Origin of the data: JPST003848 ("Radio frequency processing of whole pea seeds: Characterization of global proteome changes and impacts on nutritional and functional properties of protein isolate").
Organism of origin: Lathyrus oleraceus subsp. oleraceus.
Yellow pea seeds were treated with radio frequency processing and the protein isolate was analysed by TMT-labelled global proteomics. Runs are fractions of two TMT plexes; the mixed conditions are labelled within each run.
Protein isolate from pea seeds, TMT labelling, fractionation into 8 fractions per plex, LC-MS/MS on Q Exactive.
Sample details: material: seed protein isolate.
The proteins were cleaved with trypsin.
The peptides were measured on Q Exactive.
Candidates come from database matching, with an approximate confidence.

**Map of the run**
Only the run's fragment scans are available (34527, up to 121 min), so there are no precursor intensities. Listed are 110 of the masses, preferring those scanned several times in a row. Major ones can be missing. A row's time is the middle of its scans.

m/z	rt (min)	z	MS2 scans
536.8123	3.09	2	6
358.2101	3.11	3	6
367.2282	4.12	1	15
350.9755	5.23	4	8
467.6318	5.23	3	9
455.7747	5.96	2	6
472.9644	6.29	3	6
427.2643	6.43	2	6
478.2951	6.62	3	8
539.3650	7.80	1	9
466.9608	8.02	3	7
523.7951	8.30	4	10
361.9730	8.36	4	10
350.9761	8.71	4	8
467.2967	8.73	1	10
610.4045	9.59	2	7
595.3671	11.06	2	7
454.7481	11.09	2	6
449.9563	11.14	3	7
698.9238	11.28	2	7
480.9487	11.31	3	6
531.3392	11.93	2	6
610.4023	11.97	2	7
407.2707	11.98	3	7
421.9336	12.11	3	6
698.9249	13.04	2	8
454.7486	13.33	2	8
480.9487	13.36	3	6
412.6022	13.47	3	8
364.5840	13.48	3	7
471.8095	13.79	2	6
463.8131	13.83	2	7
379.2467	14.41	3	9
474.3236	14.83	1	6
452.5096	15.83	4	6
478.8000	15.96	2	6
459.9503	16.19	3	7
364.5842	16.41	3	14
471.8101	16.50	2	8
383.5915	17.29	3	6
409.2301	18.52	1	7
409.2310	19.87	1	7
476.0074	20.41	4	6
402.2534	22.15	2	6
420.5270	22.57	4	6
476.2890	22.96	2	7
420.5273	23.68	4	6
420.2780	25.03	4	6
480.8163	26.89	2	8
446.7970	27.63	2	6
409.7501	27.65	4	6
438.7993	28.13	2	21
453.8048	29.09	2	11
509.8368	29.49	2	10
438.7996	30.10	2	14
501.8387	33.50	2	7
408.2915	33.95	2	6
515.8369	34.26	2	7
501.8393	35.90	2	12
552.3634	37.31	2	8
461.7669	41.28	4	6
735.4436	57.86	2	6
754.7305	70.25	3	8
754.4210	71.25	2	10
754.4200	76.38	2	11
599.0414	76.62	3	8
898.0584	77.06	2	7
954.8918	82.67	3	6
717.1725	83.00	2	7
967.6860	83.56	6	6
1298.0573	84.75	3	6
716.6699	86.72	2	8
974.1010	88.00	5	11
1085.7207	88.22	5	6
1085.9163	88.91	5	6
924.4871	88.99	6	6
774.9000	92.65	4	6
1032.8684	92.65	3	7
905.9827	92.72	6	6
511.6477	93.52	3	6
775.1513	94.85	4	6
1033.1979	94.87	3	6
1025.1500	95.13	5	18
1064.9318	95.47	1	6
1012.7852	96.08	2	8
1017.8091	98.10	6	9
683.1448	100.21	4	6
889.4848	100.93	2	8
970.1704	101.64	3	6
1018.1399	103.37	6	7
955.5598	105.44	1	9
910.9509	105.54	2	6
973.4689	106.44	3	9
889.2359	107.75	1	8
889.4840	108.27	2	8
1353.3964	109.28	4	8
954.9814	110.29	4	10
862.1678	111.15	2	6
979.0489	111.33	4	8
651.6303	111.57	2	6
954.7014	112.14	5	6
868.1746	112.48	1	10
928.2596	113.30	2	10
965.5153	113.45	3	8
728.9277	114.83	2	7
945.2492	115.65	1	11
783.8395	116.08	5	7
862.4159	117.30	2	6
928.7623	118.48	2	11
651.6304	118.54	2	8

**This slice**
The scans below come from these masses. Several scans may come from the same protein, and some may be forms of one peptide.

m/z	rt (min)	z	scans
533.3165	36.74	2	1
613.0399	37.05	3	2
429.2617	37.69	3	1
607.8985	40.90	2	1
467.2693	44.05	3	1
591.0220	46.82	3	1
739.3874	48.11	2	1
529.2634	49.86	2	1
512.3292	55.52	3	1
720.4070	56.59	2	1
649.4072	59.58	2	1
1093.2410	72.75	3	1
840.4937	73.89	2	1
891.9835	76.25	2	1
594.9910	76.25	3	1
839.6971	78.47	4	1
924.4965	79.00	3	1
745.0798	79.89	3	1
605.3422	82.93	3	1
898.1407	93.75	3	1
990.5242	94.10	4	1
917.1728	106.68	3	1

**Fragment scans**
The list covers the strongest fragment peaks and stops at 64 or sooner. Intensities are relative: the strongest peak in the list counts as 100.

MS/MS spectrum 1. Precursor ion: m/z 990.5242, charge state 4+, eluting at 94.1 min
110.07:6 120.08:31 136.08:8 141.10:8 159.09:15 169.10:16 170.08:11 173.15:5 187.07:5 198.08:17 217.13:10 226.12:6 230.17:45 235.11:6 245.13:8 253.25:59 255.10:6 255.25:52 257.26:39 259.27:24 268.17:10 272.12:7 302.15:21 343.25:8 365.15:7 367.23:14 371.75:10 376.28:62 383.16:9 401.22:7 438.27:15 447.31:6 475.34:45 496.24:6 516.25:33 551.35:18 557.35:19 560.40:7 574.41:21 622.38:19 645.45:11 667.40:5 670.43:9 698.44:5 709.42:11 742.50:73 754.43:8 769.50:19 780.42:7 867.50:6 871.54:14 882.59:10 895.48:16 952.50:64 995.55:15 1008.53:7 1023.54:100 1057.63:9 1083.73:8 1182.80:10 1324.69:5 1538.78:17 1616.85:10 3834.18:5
Fragment ions: y1 376.28, y2 475.34, y3 574.41, y4 645.45, y5 742.50, y5++ 371.75, y6 871.54, y7 1057.63, b1 367.23, b2 438.27, b3 551.35, b4 622.38, b5 709.42, b7 895.48, b8 952.50, b9 1023.54, b12 1324.69, b14 1538.78, a9 995.55, internal AP-CO 141.10, internal AP 169.10, internal PF-CO 217.13, internal GAP 226.12, internal PF 245.13, internal PAV 268.17, internal GVD 272.12, internal PFG 302.15, internal PFGV 401.22, internal PFGVD 516.25, immonium H 110.07, immonium F 120.08, immonium W 159.09, tag ion 230.17
Likeliest peptide: [TMT6plex]-HALASGEGAPFGVDIATGGIADSFANFVWEPAVVK[TMT6plex] (confidence 99%)
Source protein: T-complex protein 1 subunit eta (KIW84_020727, A0A9D4YAC2)

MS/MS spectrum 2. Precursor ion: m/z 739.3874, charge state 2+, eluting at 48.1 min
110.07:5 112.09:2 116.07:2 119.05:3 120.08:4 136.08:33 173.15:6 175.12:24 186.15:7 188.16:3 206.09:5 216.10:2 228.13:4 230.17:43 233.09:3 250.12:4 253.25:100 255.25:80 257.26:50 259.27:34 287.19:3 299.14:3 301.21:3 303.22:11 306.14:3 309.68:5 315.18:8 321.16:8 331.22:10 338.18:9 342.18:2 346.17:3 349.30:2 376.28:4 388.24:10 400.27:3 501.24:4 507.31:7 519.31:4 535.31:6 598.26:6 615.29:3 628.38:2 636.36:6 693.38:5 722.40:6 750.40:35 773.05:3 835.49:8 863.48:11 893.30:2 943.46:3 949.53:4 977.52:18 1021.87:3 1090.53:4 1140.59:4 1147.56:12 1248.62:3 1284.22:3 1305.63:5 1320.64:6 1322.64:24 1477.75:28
Fragment ions: y1 175.12, y2 338.18, y3 501.24, y4 615.29, y8 943.46, y9 1090.53, y10 1147.56, b1 331.22, b2 388.24, b3 535.31, b4 636.36, b5 693.38, b6 750.40, b7 863.48, b8 977.52, b9 1140.59, y2-NH3 321.16, y4-NH3 598.26, a1 303.22, a3 507.31, a6 722.40, a7 835.49, a8 949.53, internal TGG 216.10, internal GGL 228.13, internal GFT 306.14, internal GGLN 342.18, immonium R-NH3 112.09, immonium F 120.08, immonium Y 136.08, tag ion 230.17
Likeliest peptide: [TMT6plex]-TGFTGGLNYYR (confidence 99%)
Source protein: soluble epoxide hydrolase (KIW84_030575, A0A9D4XSR8)

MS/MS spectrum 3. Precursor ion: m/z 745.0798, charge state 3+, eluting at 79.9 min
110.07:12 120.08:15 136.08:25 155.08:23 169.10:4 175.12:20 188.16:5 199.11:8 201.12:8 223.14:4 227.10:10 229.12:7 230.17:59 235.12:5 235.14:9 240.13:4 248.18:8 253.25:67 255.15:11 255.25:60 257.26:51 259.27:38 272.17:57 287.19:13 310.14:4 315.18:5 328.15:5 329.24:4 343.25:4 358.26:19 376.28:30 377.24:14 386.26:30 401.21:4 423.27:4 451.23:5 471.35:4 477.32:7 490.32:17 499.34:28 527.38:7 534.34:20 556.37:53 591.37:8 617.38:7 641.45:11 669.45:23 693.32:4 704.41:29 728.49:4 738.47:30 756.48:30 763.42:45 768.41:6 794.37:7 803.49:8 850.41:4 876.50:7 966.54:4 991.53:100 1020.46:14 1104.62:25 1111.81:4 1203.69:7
Fragment ions: y1 376.28, y2 477.32, y3 534.34, y5 768.41, b1 377.24, b2 490.32, b3 591.37, b5 763.42, b6 876.50, b7 991.53, b8 1104.62, b9 1203.69, y1-H2O 358.26, y4-CH4SO 617.38, y5-CH4SO 704.41, y6-CH4SO 803.49, y7-CH4SO 966.54, immonium F 120.08, immonium Y 136.08, tag ion 230.17
Likeliest peptide: [TMT6plex]-FITGDLDLVYVSM[Oxidation]GTK[TMT6plex] (confidence 99%)
Source protein: a variant or close relative of soluble epoxide hydrolase (KIW84_030575, A0A9D4XSR8)

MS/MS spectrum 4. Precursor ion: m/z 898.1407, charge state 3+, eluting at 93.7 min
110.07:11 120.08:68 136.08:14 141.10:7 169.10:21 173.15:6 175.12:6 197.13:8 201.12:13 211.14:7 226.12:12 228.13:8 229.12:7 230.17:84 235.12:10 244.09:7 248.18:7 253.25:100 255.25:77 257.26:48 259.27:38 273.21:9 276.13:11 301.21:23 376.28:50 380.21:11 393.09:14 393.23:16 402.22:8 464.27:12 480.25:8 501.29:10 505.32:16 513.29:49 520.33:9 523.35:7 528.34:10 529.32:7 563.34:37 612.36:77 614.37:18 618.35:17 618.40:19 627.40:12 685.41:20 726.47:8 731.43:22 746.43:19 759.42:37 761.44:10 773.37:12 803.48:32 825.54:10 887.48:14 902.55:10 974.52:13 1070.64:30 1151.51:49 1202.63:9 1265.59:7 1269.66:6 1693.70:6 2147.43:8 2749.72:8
Fragment ions: y1 376.28, y2 505.32, y3 618.40, y5 803.48, y6 902.55, y8 1070.64, b1 301.21, b3 513.29, b4 612.36, b5 759.42, b6 887.48, b8 1151.51, a1 273.21, a5 731.43, internal AVG 228.13, internal QC[+45.9877]D 393.09, immonium F 120.08, tag ion 230.17
Likeliest peptide: [+229.1629]-APDVFQC[+45.9877]DLLNMPAVGQLEK[+229.1629] (confidence 90%)
Source protein: Eukaryotic translation initiation factor 3 subunit M (KIW84_011694, A0A9D5BFP1)

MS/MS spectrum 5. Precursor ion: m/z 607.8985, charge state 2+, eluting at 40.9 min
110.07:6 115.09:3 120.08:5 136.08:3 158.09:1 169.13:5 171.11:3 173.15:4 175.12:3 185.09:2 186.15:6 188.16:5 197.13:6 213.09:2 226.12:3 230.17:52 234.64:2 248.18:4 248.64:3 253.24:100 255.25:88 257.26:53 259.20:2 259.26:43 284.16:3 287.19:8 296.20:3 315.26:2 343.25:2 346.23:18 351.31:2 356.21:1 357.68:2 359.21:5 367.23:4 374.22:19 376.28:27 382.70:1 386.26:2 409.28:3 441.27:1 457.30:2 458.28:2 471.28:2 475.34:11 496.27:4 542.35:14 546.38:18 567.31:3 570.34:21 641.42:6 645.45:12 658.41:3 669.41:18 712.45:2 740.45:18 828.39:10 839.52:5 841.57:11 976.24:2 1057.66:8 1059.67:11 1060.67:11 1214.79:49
Fragment ions: y1 376.28, y2 475.34, y3 546.38, y4 645.45, y6 841.57, b1 287.19, b2 374.22, b3 471.28, b4 570.34, b5 669.41, b6 740.45, b7 839.52, b2-H2O 356.21, a1 259.20, a2 346.23, a4 542.35, a5 641.42, a6 712.45, p 1214.79, internal SPV 284.16, internal PVV 296.20, internal PVVA 367.23, tag ion 230.17
Likeliest peptide: [TMT6plex]-GSPVVAVK[TMT6plex] (confidence 99%)
Source protein: Selenium-binding protein 2 (KIW84_052951, A0A9D5AFY2)

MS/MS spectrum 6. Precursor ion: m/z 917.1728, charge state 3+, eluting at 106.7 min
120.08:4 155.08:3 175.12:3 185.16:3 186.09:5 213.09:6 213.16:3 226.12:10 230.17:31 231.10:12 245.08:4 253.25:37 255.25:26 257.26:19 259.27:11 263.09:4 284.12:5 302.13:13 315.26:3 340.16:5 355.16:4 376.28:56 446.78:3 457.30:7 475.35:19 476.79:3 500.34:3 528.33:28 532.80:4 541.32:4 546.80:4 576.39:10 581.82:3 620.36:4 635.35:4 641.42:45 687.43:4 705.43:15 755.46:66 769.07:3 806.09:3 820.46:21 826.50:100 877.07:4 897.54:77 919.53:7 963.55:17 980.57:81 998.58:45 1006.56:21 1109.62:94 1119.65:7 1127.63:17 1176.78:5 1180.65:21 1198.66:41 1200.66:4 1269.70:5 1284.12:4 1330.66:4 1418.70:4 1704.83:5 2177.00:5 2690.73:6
Fragment ions: y1 376.28, y2 475.35, y3 576.39, y4 705.43, y5 820.46, y6 919.53, y7 1006.56, y8 1119.65, b2 457.30, b3 528.33, b4 641.42, b5 755.46, b6 826.50, b7 897.54, b8 998.58, b9 1127.63, b10 1198.66, b11 1269.70, b12 1418.70, y4-H2O 687.43, b8-H2O 980.57, b9-H2O 1109.62, b10-H2O 1180.65, a1 315.26, a3 500.34, internal LV-CO 185.16, internal NA 186.09, internal TE-H2O 213.09, internal LV 213.16, internal TE 231.10, internal DE 245.08, internal C[+45.9877]L 263.09, internal ATE-H2O 284.12, internal ATE 302.13, tag ion 230.17
Likeliest peptide: [+229.1629]-INAINAATEAAC[+45.9877]LVLSVDETVK[+229.1629] (confidence 90%)
Source protein: T-complex protein 1 subunit eta (KIW84_020727, A0A9D4YAC2)

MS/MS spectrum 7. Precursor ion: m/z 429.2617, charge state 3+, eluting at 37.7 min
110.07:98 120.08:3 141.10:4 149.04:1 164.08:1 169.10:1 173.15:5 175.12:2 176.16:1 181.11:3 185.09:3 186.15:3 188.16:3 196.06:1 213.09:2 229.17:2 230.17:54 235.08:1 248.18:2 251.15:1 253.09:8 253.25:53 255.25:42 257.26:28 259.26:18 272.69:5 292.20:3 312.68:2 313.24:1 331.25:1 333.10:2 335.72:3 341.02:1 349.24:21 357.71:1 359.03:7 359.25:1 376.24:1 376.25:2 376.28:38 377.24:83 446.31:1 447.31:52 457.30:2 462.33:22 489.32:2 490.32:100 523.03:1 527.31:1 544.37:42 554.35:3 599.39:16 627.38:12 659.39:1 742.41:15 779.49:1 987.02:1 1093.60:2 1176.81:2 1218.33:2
Fragment ions: y1 376.28, y2 447.31, y3 544.37, y3++ 272.69, y4 659.39, b1 377.24, b2 490.32, b3 627.38, b4 742.41, y1-NH3 359.25, a1 349.24, a2 462.33, a3 599.39, internal PA-CO 141.10, internal PA 169.10, internal DP-CO 185.09, internal DP 213.09, internal LH 251.15, internal HD 253.09, immonium H 110.07, immonium F 120.08, tag ion 230.17
Likeliest peptide: [TMT6plex]-FLHDPAK[TMT6plex] (confidence 99%)
Source protein: Selenium-binding protein 2 (KIW84_052951, A0A9D5AFY2)

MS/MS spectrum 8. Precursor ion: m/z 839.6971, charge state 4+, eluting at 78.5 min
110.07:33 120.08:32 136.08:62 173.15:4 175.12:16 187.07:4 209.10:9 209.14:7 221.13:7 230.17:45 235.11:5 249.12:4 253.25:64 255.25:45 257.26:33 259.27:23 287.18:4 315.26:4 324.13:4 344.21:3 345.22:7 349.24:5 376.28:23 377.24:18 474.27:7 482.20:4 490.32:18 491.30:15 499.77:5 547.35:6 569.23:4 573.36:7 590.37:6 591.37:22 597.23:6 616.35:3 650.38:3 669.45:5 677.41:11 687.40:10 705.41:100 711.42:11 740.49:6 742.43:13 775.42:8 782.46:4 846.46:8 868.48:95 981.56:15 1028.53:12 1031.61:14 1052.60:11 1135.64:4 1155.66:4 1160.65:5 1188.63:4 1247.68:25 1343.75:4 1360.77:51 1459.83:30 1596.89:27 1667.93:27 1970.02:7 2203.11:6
Fragment ions: y1 175.12, y3 345.22, y4 474.27, y7 1031.61, y8 1160.65, y9 1247.68, y10 1360.77, y11 1459.83, y12 1596.89, y13 1667.93, y17++ 1028.53, y18 2203.11, b1 377.24, b2 490.32, b3 591.37, b4 705.41, b5 868.48, b6 981.56, b7 1052.60, y10-NH3 1343.75, b3-H2O 573.36, b4-H2O 687.40, b8-H2O 1135.64, a1 349.24, internal GE 187.07, internal AH 209.10, internal TF-CO 221.13, internal TF 249.12, internal DAH 324.13, internal K[TMT6plex]EE 616.35, immonium H 110.07, immonium F 120.08, immonium Y 136.08, tag ion 230.17
Likeliest peptide: [TMT6plex]-FLTNYLATFSGEDAHVLSEAK[TMT6plex]EEAVR (confidence 99%)
Source protein: Eukaryotic translation initiation factor 3 subunit M (KIW84_011694, A0A9D5BFP1)

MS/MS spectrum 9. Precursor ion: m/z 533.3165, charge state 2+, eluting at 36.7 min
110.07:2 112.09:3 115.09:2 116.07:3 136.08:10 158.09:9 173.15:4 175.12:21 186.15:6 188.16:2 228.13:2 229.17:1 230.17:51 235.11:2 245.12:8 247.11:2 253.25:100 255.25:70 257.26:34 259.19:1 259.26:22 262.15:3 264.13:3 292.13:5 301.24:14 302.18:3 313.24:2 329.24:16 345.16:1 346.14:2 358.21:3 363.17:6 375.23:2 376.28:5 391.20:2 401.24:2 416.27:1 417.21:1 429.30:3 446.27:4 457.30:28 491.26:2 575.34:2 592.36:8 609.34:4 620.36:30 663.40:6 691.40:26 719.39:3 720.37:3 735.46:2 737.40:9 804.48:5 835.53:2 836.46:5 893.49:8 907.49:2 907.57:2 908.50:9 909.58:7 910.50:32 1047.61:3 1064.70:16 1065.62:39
Fragment ions: y1 175.12, y2 262.15, y3 375.23, y4 446.27, y5 609.34, y6 737.40, b1 329.24, b2 457.30, b3 620.36, b4 691.40, b5 804.48, y1-NH3 158.09, y2-NH3 245.12, y3-NH3 358.21, y6-H2O 719.39, y6-NH3 720.37, a1 301.24, a2 429.30, a3 592.36, a4 663.40, p 1065.62, internal QYA 363.17, immonium R-NH3 112.09, immonium Y 136.08, tag ion 230.17
Likeliest peptide: [TMT6plex]-VQYALSR (confidence 99%)
Source protein: 40S ribosomal protein S9-2 (KIW84_041682, A0A9D4XAX4)

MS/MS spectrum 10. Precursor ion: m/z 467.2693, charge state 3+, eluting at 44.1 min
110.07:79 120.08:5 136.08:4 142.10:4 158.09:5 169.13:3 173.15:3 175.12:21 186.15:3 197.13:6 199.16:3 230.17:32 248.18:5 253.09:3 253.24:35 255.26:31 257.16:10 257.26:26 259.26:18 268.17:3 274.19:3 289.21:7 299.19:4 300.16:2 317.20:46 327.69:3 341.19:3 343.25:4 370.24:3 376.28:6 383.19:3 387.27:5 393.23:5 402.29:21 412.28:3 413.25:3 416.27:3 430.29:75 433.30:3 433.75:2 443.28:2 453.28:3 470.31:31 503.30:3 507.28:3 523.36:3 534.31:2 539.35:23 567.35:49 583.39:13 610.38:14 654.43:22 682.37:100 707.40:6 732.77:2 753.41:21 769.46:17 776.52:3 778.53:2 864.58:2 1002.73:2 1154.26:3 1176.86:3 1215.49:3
Fragment ions: y1 175.12, y2 274.19, y3 387.27, y4 534.31, b1 317.20, b2 430.29, b3 567.35, b4 682.37, b5 753.41, b6++ 433.75, y1-NH3 158.09, y2-NH3 257.16, y3-NH3 370.24, y4-CH4SO 470.31, y5-CH4SO 583.39, y6-CH4SO 654.43, y7-CH4SO 769.46, b2-H2O 412.28, a1 289.21, a2 402.29, a3 539.35, internal HD 253.09, internal DAI 300.16, immonium H 110.07, tag ion 230.17
Likeliest peptide: [TMT6plex]-SLHDAIM[Oxidation]IVR (confidence 99%)
Source protein: T-complex protein 1 subunit eta (KIW84_020727, A0A9D4YAC2)

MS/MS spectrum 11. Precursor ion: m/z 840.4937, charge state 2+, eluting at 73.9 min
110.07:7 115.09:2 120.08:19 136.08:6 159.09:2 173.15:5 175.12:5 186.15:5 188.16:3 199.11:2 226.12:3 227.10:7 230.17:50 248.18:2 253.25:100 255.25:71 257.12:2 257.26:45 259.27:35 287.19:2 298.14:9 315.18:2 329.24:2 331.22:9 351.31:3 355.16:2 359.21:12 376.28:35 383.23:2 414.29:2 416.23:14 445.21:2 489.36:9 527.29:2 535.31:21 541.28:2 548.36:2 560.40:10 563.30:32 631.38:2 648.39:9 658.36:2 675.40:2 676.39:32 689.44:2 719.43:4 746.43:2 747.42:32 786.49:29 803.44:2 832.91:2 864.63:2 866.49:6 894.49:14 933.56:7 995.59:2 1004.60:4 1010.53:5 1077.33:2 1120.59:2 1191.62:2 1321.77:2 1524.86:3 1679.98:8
Fragment ions: y1 376.28, y2 489.36, y3 560.40, y4 689.44, y5 786.49, y6 933.56, y7 1004.60, y10 1321.77, b1 359.21, b2 416.23, b3 563.30, b4 676.39, b5 747.42, b6 894.49, b8 1120.59, b9 1191.62, a1 331.22, a3 535.31, a4 648.39, a5 719.43, a6 866.49, p 1679.98, internal PEA 298.14, internal AFPE 445.21, immonium F 120.08, tag ion 230.17
Likeliest peptide: [TMT6plex]-EGFLAFPEAIK[TMT6plex] (confidence 99%)
Source protein: soluble epoxide hydrolase (KIW84_030575, A0A9D4XSR8)

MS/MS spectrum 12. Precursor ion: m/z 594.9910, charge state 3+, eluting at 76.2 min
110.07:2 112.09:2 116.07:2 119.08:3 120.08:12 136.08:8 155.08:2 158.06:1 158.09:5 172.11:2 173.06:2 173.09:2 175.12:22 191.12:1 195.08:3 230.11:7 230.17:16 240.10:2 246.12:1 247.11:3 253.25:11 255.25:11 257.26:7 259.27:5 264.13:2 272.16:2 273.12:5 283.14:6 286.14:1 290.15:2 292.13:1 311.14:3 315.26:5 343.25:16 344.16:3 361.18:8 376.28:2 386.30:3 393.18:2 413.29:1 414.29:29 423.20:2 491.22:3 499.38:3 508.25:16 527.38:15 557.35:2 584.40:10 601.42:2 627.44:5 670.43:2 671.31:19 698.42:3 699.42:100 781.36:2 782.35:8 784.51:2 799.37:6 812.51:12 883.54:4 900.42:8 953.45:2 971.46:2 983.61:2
Fragment ions: y1 175.12, y2 290.15, y3 361.18, y4 508.25, y5 671.31, y6 799.37, y7 900.42, y8 971.46, b1 343.25, b2 414.29, b3 527.38, b4 584.40, b5 699.42, b6 812.51, b7 883.54, y1-NH3 158.09, y2-NH3 273.12, y3-NH3 344.16, y4-NH3 491.22, y6-H2O 781.36, y6-NH3 782.35, y8-H2O 953.45, a1 315.26, a2 386.30, a3 499.38, a6 784.51, internal AT-H2O 155.08, internal GD 173.06, internal AT 173.09, internal TQ 230.11, internal QY-CO 264.13, internal YF-CO 283.14, internal IGD 286.14, internal QY 292.13, internal YF 311.14, internal TQY 393.18, immonium R-NH3 112.09, immonium F 120.08, immonium Y 136.08, tag ion 230.17
Likeliest peptide: [TMT6plex]-LAIGDLATQYFADR (confidence 99%)
Source protein: T-complex protein 1 subunit eta (KIW84_020727, A0A9D4YAC2)

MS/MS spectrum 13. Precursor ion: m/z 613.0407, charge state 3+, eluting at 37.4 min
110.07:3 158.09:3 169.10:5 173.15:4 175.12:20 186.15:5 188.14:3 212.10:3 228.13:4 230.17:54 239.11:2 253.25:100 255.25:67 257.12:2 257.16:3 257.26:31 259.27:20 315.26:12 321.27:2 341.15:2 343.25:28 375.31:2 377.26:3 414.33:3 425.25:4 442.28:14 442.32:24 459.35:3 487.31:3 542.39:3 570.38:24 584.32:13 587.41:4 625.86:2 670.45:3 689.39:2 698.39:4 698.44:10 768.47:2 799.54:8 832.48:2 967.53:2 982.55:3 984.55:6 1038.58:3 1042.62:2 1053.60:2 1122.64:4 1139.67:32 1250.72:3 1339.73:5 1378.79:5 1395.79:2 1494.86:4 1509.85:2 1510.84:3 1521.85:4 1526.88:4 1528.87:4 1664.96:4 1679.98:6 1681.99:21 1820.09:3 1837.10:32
Fragment ions: y1 175.12, y4 442.28, y5 799.54, y7 1042.62, y8 1139.67, y10 1395.79, y10++ 698.39, y11 1494.86, b1 343.25, b2 442.32, b3 570.38, b4 698.44, b7 1038.58, y1-NH3 158.09, y2-NH3 257.16, y4-NH3 425.25, y8-NH3 1122.64, y9-NH3++ 625.86, y10-H2O++ 689.39, a1 315.26, a2 414.33, a3 542.39, a4 670.45, p 1837.10, internal PNE 341.15, tag ion 230.17
Likeliest peptide: [TMT6plex]-LVQQPNEK[TMT6plex]PAVR (confidence 99%)
Source protein: Eukaryotic translation initiation factor 3 subunit M (KIW84_011694, A0A9D5BFP1)

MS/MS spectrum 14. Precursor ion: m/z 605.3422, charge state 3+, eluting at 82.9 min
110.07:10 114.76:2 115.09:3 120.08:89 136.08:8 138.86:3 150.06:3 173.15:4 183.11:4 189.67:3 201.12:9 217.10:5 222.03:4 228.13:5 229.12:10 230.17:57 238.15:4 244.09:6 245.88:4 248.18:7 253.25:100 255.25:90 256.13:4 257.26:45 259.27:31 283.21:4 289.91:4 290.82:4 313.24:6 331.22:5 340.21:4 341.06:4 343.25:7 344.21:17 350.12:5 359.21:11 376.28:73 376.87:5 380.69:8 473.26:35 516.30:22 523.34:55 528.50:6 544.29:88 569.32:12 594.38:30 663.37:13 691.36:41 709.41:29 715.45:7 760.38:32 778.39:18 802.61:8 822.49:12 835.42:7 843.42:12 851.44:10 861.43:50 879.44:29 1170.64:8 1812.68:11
Fragment ions: y1 376.28, y2 523.34, y3 594.38, y4 709.41, y5 822.49, b1 359.21, b2 473.26, b3 544.29, b4 691.36, b5 778.39, b6 879.44, b5-H2O 760.38, b6-H2O 861.43, a1 331.22, a3 516.30, a4 663.37, a6 851.44, internal ID-CO 201.12, internal ID 229.12, immonium F 120.08, tag ion 230.17
Likeliest peptide: [TMT6plex]-ENAFSTIIDAFK[TMT6plex] (confidence 99%)
Source protein: Interferon-related developmental regulator 1 (KIW84_051356, A0A9D5AFV2)

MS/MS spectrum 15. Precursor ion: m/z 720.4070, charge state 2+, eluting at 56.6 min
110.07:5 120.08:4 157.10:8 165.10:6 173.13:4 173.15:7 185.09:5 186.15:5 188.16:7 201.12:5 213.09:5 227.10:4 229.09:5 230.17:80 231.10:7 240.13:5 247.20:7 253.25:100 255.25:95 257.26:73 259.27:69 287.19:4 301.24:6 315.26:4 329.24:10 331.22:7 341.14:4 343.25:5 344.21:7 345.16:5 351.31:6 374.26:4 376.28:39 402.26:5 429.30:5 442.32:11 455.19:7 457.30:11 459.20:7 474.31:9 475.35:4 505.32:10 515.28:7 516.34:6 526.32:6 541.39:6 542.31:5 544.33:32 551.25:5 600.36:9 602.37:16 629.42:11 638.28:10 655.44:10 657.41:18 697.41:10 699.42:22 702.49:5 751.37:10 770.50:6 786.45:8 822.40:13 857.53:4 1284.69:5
Fragment ions: y1 376.28, y2 505.32, b1 331.22, b2 402.26, b3 551.25, b4 638.28, b5 751.37, b6 822.40, a2 374.26, tag ion 230.17
Likeliest peptide: [+229.1629]-TAC[+45.9877]SLAIEK[+229.1629] (confidence 90%)
Source protein: T-complex protein 1 subunit eta (KIW84_020727, A0A9D4YAC2)

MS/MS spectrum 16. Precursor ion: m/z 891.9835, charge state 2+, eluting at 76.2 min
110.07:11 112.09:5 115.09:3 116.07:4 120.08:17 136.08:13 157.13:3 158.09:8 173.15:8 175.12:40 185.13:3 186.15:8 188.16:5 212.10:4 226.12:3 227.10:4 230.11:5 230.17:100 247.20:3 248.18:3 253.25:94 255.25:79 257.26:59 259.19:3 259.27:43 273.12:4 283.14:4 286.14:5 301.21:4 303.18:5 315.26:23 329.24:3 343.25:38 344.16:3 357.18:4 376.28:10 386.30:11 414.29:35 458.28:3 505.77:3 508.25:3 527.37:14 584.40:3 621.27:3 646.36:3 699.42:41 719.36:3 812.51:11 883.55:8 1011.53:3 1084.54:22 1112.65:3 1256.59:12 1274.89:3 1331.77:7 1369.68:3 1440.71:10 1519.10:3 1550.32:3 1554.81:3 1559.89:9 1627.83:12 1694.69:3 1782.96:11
Same neutral mass as scan 12, in a different charge state and at about the same time. Recurring here: scan 12's b2, b3, b4, b5, b6, b7, y1 and y4.
Fragment ions: y1 175.12, y4 508.25, y9 1084.54, y11 1256.59, y12 1369.68, y13 1440.71, b1 343.25, b2 414.29, b3 527.37, b4 584.40, b5 699.42, b6 812.51, b7 883.55, b9 1112.65, y1-NH3 158.09, y2-NH3 273.12, y3-NH3 344.16, a1 315.26, a2 386.30, p 1782.96, internal IGD 286.14, internal AIGD 357.18, immonium R-NH3 112.09, immonium F 120.08, immonium Y 136.08, tag ion 230.17
Likeliest peptide: [TMT6plex]-LAIGDLATQYFADR (confidence 99%)
Source protein: T-complex protein 1 subunit eta (KIW84_020727, A0A9D4YAC2)

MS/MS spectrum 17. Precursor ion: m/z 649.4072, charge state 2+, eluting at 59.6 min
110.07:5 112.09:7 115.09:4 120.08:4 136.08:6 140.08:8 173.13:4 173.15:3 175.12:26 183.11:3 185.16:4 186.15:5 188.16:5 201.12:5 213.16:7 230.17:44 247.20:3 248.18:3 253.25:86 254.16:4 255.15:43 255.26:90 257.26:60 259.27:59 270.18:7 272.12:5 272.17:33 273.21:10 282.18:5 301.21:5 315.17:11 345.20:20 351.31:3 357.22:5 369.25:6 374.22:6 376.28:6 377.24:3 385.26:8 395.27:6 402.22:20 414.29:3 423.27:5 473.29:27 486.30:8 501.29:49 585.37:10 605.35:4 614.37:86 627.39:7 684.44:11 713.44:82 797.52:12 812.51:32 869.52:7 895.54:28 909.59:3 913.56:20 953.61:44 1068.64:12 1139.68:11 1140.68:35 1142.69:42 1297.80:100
Fragment ions: y1 175.12, y2 272.17, y3 385.26, y4 486.30, y5 585.37, y6 684.44, y7 797.52, y9 953.61, b1 345.20, b2 402.22, b3 501.29, b4 614.37, b5 713.44, b6 812.51, b7 913.56, y2-H2O 254.16, y2-NH3 255.15, b7-H2O 895.54, a2 374.22, a3 473.29, p 1297.80, internal VT-CO 173.13, internal VT-H2O 183.11, internal VL-CO 185.16, internal VT 201.12, internal VL 213.16, internal GVL 270.18, internal GVLV 369.25, immonium R-NH3 112.09, tag ion 230.17
Likeliest peptide: [TMT6plex]-DGVLVVTIPR (confidence 99%)
Source protein: SHSP domain-containing protein (KIW84_077034, A0A9D4VZS2)

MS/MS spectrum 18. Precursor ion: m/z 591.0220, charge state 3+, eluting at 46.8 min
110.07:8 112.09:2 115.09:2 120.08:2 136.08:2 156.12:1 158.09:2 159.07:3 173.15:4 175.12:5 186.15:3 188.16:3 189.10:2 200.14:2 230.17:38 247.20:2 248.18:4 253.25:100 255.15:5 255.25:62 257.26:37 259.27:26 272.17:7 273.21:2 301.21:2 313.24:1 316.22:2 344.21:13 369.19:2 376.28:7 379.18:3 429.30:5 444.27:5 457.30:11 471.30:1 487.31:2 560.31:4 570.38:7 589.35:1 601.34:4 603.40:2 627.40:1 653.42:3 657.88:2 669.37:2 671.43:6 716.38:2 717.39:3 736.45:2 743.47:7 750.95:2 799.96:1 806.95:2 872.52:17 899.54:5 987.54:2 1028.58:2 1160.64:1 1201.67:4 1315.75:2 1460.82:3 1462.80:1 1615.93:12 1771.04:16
Fragment ions: y1 175.12, y2 272.17, y4 743.47, y5 872.52, y6 987.54, y8 1201.67, y8++ 601.34, y9++ 657.88, b1 344.21, b2 457.30, b3 570.38, b4 671.43, b6 899.54, b7 1028.58, y1-NH3 158.09, y2-NH3 255.15, y3-NH3 369.19, b4-H2O 653.42, a1 316.22, a2 429.30, p 1771.04, internal DEK[TMT6plex]N 716.38, immonium R-NH3 112.09, tag ion 230.17
Likeliest peptide: [TMT6plex]-NLLTLDEK[TMT6plex]NPR (confidence 99%)
Source protein: 40S ribosomal protein S9-2 (KIW84_041682, A0A9D4XAX4)

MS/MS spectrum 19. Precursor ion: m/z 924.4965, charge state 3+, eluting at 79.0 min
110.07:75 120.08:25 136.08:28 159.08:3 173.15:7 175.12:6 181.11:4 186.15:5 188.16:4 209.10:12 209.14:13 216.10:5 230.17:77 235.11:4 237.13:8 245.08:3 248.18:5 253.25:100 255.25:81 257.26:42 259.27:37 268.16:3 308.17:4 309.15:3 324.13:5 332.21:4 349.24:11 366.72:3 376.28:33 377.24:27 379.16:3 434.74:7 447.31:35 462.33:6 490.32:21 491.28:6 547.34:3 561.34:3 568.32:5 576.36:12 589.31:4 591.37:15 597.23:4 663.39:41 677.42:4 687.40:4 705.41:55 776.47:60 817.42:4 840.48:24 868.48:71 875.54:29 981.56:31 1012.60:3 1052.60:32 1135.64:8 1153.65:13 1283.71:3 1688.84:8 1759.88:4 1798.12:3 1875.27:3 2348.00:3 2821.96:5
Relative to scan 8, this peptide measures about 584.29 Da lighter. The peaks in common include that scan's b1, b2, b3, b4, b5, b6 and b7. Shifted by that mass: that scan's y7 to 447.31 (y2 here), y8 to 576.36 (y3 here), y9 to 663.39 (y4 here), y10 to 776.47 (y5 here), y11 to 875.54 (y6 here).
Fragment ions: y1 376.28, y2 447.31, y3 576.36, y4 663.39, y5 776.47, y6 875.54, y7 1012.60, b1 377.24, b2 490.32, b3 591.37, b4 705.41, b5 868.48, b6 981.56, b7 1052.60, b8 1153.65, b13 1688.84, b14 1759.88, b4-H2O 687.40, b8-H2O 1135.64, a1 349.24, a2 462.33, a4 677.42, a5 840.48, internal AH-CO 181.11, internal AH 209.10, internal HV-CO 209.14, internal TN 216.10, internal HV 237.13, internal ED 245.08, internal AHV 308.17, internal DAH 324.13, internal TNY 379.16, immonium H 110.07, immonium F 120.08, immonium Y 136.08, tag ion 230.17
Likeliest peptide: [TMT6plex]-FLTNYLATFSGEDAHVLSEAK[TMT6plex] (confidence 99%)
Source protein: Eukaryotic translation initiation factor 3 subunit M (KIW84_011694, A0A9D5BFP1)

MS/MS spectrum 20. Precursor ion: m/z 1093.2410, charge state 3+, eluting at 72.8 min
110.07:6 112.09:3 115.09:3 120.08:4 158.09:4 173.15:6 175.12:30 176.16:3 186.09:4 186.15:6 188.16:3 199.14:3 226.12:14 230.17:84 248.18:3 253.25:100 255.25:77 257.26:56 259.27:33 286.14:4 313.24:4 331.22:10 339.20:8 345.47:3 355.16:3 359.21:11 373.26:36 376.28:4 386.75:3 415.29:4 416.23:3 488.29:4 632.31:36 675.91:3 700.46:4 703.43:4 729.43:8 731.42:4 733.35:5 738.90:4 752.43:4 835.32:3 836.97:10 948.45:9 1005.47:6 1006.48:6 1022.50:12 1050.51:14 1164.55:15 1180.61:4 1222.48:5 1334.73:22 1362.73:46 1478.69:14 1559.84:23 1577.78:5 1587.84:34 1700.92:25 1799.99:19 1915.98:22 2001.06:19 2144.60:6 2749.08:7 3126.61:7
Fragment ions: y1 175.12, y3 373.26, y4 488.29, y7 729.43, y10 1050.51, y11 1164.55, y14 1478.69, y15 1577.78, y18 1915.98, b1 359.21, b2 416.23, b4 632.31, b5 733.35, b7 948.45, b8 1005.47, b9 1362.73, b11 1587.84, b12 1700.92, b13 1799.99, b15 2001.06, y1-NH3 158.09, a1 331.22, a9 1334.73, a11 1559.84, internal VAD 286.14, internal PQL 339.20, immonium R-NH3 112.09, tag ion 230.17
Likeliest peptide: [+229.1629]-EGTDTSQGK[+229.1629]PQLVSNINAC[+45.9877]TAVADVVR (confidence 90%)
Source protein: T-complex protein 1 subunit eta (KIW84_020727, A0A9D4YAC2)

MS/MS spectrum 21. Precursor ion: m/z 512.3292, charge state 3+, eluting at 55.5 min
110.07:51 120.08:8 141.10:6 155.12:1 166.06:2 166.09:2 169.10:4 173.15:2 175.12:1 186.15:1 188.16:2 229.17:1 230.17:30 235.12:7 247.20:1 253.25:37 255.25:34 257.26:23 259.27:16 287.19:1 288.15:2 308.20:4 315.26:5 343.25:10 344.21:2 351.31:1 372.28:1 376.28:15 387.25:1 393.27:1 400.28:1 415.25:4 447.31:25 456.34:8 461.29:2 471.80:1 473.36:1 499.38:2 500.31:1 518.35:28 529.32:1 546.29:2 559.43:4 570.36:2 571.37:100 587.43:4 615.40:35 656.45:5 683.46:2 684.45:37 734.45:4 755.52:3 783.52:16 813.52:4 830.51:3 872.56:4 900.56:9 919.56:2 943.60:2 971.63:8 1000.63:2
Fragment ions: y1 376.28, y2 447.31, y3 518.35, y4 615.40, y4++ 308.20, b1 343.25, b2 456.34, b3 571.37, b4 684.45, b5 783.52, b7-H2O++ 500.31, a1 315.26, a4 656.45, a5 755.52, internal PA-CO 141.10, internal PA 169.10, internal HP 235.12, immonium H 110.07, tag ion 230.17
Likeliest peptide: [TMT6plex]-LLDIVHPAAK[TMT6plex] (confidence 99%)
Source protein: T-complex protein 1 subunit eta (KIW84_020727, A0A9D4YAC2)

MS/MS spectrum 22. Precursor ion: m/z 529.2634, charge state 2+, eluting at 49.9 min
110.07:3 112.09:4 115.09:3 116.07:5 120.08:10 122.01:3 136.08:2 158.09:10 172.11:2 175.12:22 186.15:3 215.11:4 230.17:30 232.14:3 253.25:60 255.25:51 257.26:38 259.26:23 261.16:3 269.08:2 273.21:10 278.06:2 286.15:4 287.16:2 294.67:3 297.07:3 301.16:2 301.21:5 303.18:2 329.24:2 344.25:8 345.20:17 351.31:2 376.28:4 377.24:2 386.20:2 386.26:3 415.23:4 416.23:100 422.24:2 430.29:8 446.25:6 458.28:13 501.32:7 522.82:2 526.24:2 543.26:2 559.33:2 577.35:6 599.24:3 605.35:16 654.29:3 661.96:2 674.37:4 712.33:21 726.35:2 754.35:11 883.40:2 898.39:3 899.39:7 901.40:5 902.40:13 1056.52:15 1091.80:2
Fragment ions: y1 175.12, y2 232.14, y3 303.18, y5 599.24, y6 712.33, b1 345.20, b2 458.28, b3 605.35, b4 754.35, y1-NH3 158.09, y2-NH3 215.11, y3-NH3 286.15, a2 430.29, a3 577.35, a4 726.35, p 1056.52, internal C[+45.9877]AG 278.06, immonium R-NH3 112.09, immonium F 120.08, tag ion 230.17
Likeliest peptide: [+229.1629]-DIFC[+45.9877]AGR selected as M+1 (confidence 85%)
Source protein: T-complex protein 1 subunit eta (KIW84_020727, A0A9D4YAC2)

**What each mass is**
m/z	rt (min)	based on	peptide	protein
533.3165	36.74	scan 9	[TMT6plex]-VQYALSR	40S ribosomal protein S9-2 (A0A9D4XAX4)
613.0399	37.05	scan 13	[TMT6plex]-LVQQPNEK[TMT6plex]PAVR	Eukaryotic translation initiation factor 3 subunit M (A0A9D5BFP1)
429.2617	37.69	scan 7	[TMT6plex]-FLHDPAK[TMT6plex]	Selenium-binding protein 2 (A0A9D5AFY2)
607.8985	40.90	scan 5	[TMT6plex]-GSPVVAVK[TMT6plex]	Selenium-binding protein 2 (A0A9D5AFY2)
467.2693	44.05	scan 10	[TMT6plex]-SLHDAIM[Oxidation]IVR	T-complex protein 1 subunit eta (A0A9D4YAC2)
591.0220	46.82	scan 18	[TMT6plex]-NLLTLDEK[TMT6plex]NPR	40S ribosomal protein S9-2 (A0A9D4XAX4)
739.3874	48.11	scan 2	[TMT6plex]-TGFTGGLNYYR	soluble epoxide hydrolase (A0A9D4XSR8)
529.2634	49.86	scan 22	[+229.1629]-DIFC[+45.9877]AGR selected as M+1	T-complex protein 1 subunit eta (A0A9D4YAC2)
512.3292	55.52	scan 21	[TMT6plex]-LLDIVHPAAK[TMT6plex]	T-complex protein 1 subunit eta (A0A9D4YAC2)
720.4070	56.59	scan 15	[+229.1629]-TAC[+45.9877]SLAIEK[+229.1629]	T-complex protein 1 subunit eta (A0A9D4YAC2)
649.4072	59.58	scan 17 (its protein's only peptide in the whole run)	[TMT6plex]-DGVLVVTIPR	SHSP domain-containing protein (A0A9D4VZS2) (rests on one peptide)
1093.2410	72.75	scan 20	[+229.1629]-EGTDTSQGK[+229.1629]PQLVSNINAC[+45.9877]TAVADVVR	T-complex protein 1 subunit eta (A0A9D4YAC2)
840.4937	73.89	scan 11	[TMT6plex]-EGFLAFPEAIK[TMT6plex]	soluble epoxide hydrolase (A0A9D4XSR8)
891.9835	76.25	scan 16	[TMT6plex]-LAIGDLATQYFADR	T-complex protein 1 subunit eta (A0A9D4YAC2)
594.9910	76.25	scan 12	[TMT6plex]-LAIGDLATQYFADR	T-complex protein 1 subunit eta (A0A9D4YAC2)
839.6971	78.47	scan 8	[TMT6plex]-FLTNYLATFSGEDAHVLSEAK[TMT6plex]EEAVR	Eukaryotic translation initiation factor 3 subunit M (A0A9D5BFP1)
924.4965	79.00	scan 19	[TMT6plex]-FLTNYLATFSGEDAHVLSEAK[TMT6plex]	Eukaryotic translation initiation factor 3 subunit M (A0A9D5BFP1)
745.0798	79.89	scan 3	[TMT6plex]-FITGDLDLVYVSM[Oxidation]GTK[TMT6plex]	a variant or close relative of soluble epoxide hydrolase (A0A9D4XSR8)
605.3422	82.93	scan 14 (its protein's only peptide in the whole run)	[TMT6plex]-ENAFSTIIDAFK[TMT6plex]	Interferon-related developmental regulator 1 (A0A9D5AFV2) (rests on one peptide)
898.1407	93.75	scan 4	[+229.1629]-APDVFQC[+45.9877]DLLNMPAVGQLEK[+229.1629]	Eukaryotic translation initiation factor 3 subunit M (A0A9D5BFP1)
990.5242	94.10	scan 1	[TMT6plex]-HALASGEGAPFGVDIATGGIADSFANFVWEPAVVK[TMT6plex]	T-complex protein 1 subunit eta (A0A9D4YAC2)
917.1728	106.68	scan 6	[+229.1629]-INAINAATEAAC[+45.9877]LVLSVDETVK[+229.1629]	T-complex protein 1 subunit eta (A0A9D4YAC2)

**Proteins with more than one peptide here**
- Scans 1, 6, 10, 12, 15, 16, 20, 21 and 22: 8 peptides of T-complex protein 1 subunit eta (KIW84_020727, A0A9D4YAC2). These scans cover residues 14-40, 71-80, 130-138, 296-316, 391-400 and 471-527 of its 561 residues.
- Scans 2, 3 and 11: 3 peptides of soluble epoxide hydrolase (KIW84_030575, A0A9D4XSR8) or of its close relatives.
- Scans 4, 8, 13 and 19: 4 peptides of Eukaryotic translation initiation factor 3 subunit M (KIW84_011694, A0A9D5BFP1). These scans cover residues 107-118, 200-225 and 233-252 of its 410 residues.
- Scans 5 and 7: 2 peptides of Selenium-binding protein 2 (KIW84_052951, A0A9D5AFY2). These scans cover residues 257-263 and 360-367 of its 474 residues.
- Scans 9 and 18: 2 peptides of 40S ribosomal protein S9-2 (KIW84_041682, A0A9D4XAX4). These scans cover residues 200-206 and 213-223 of its 350 residues.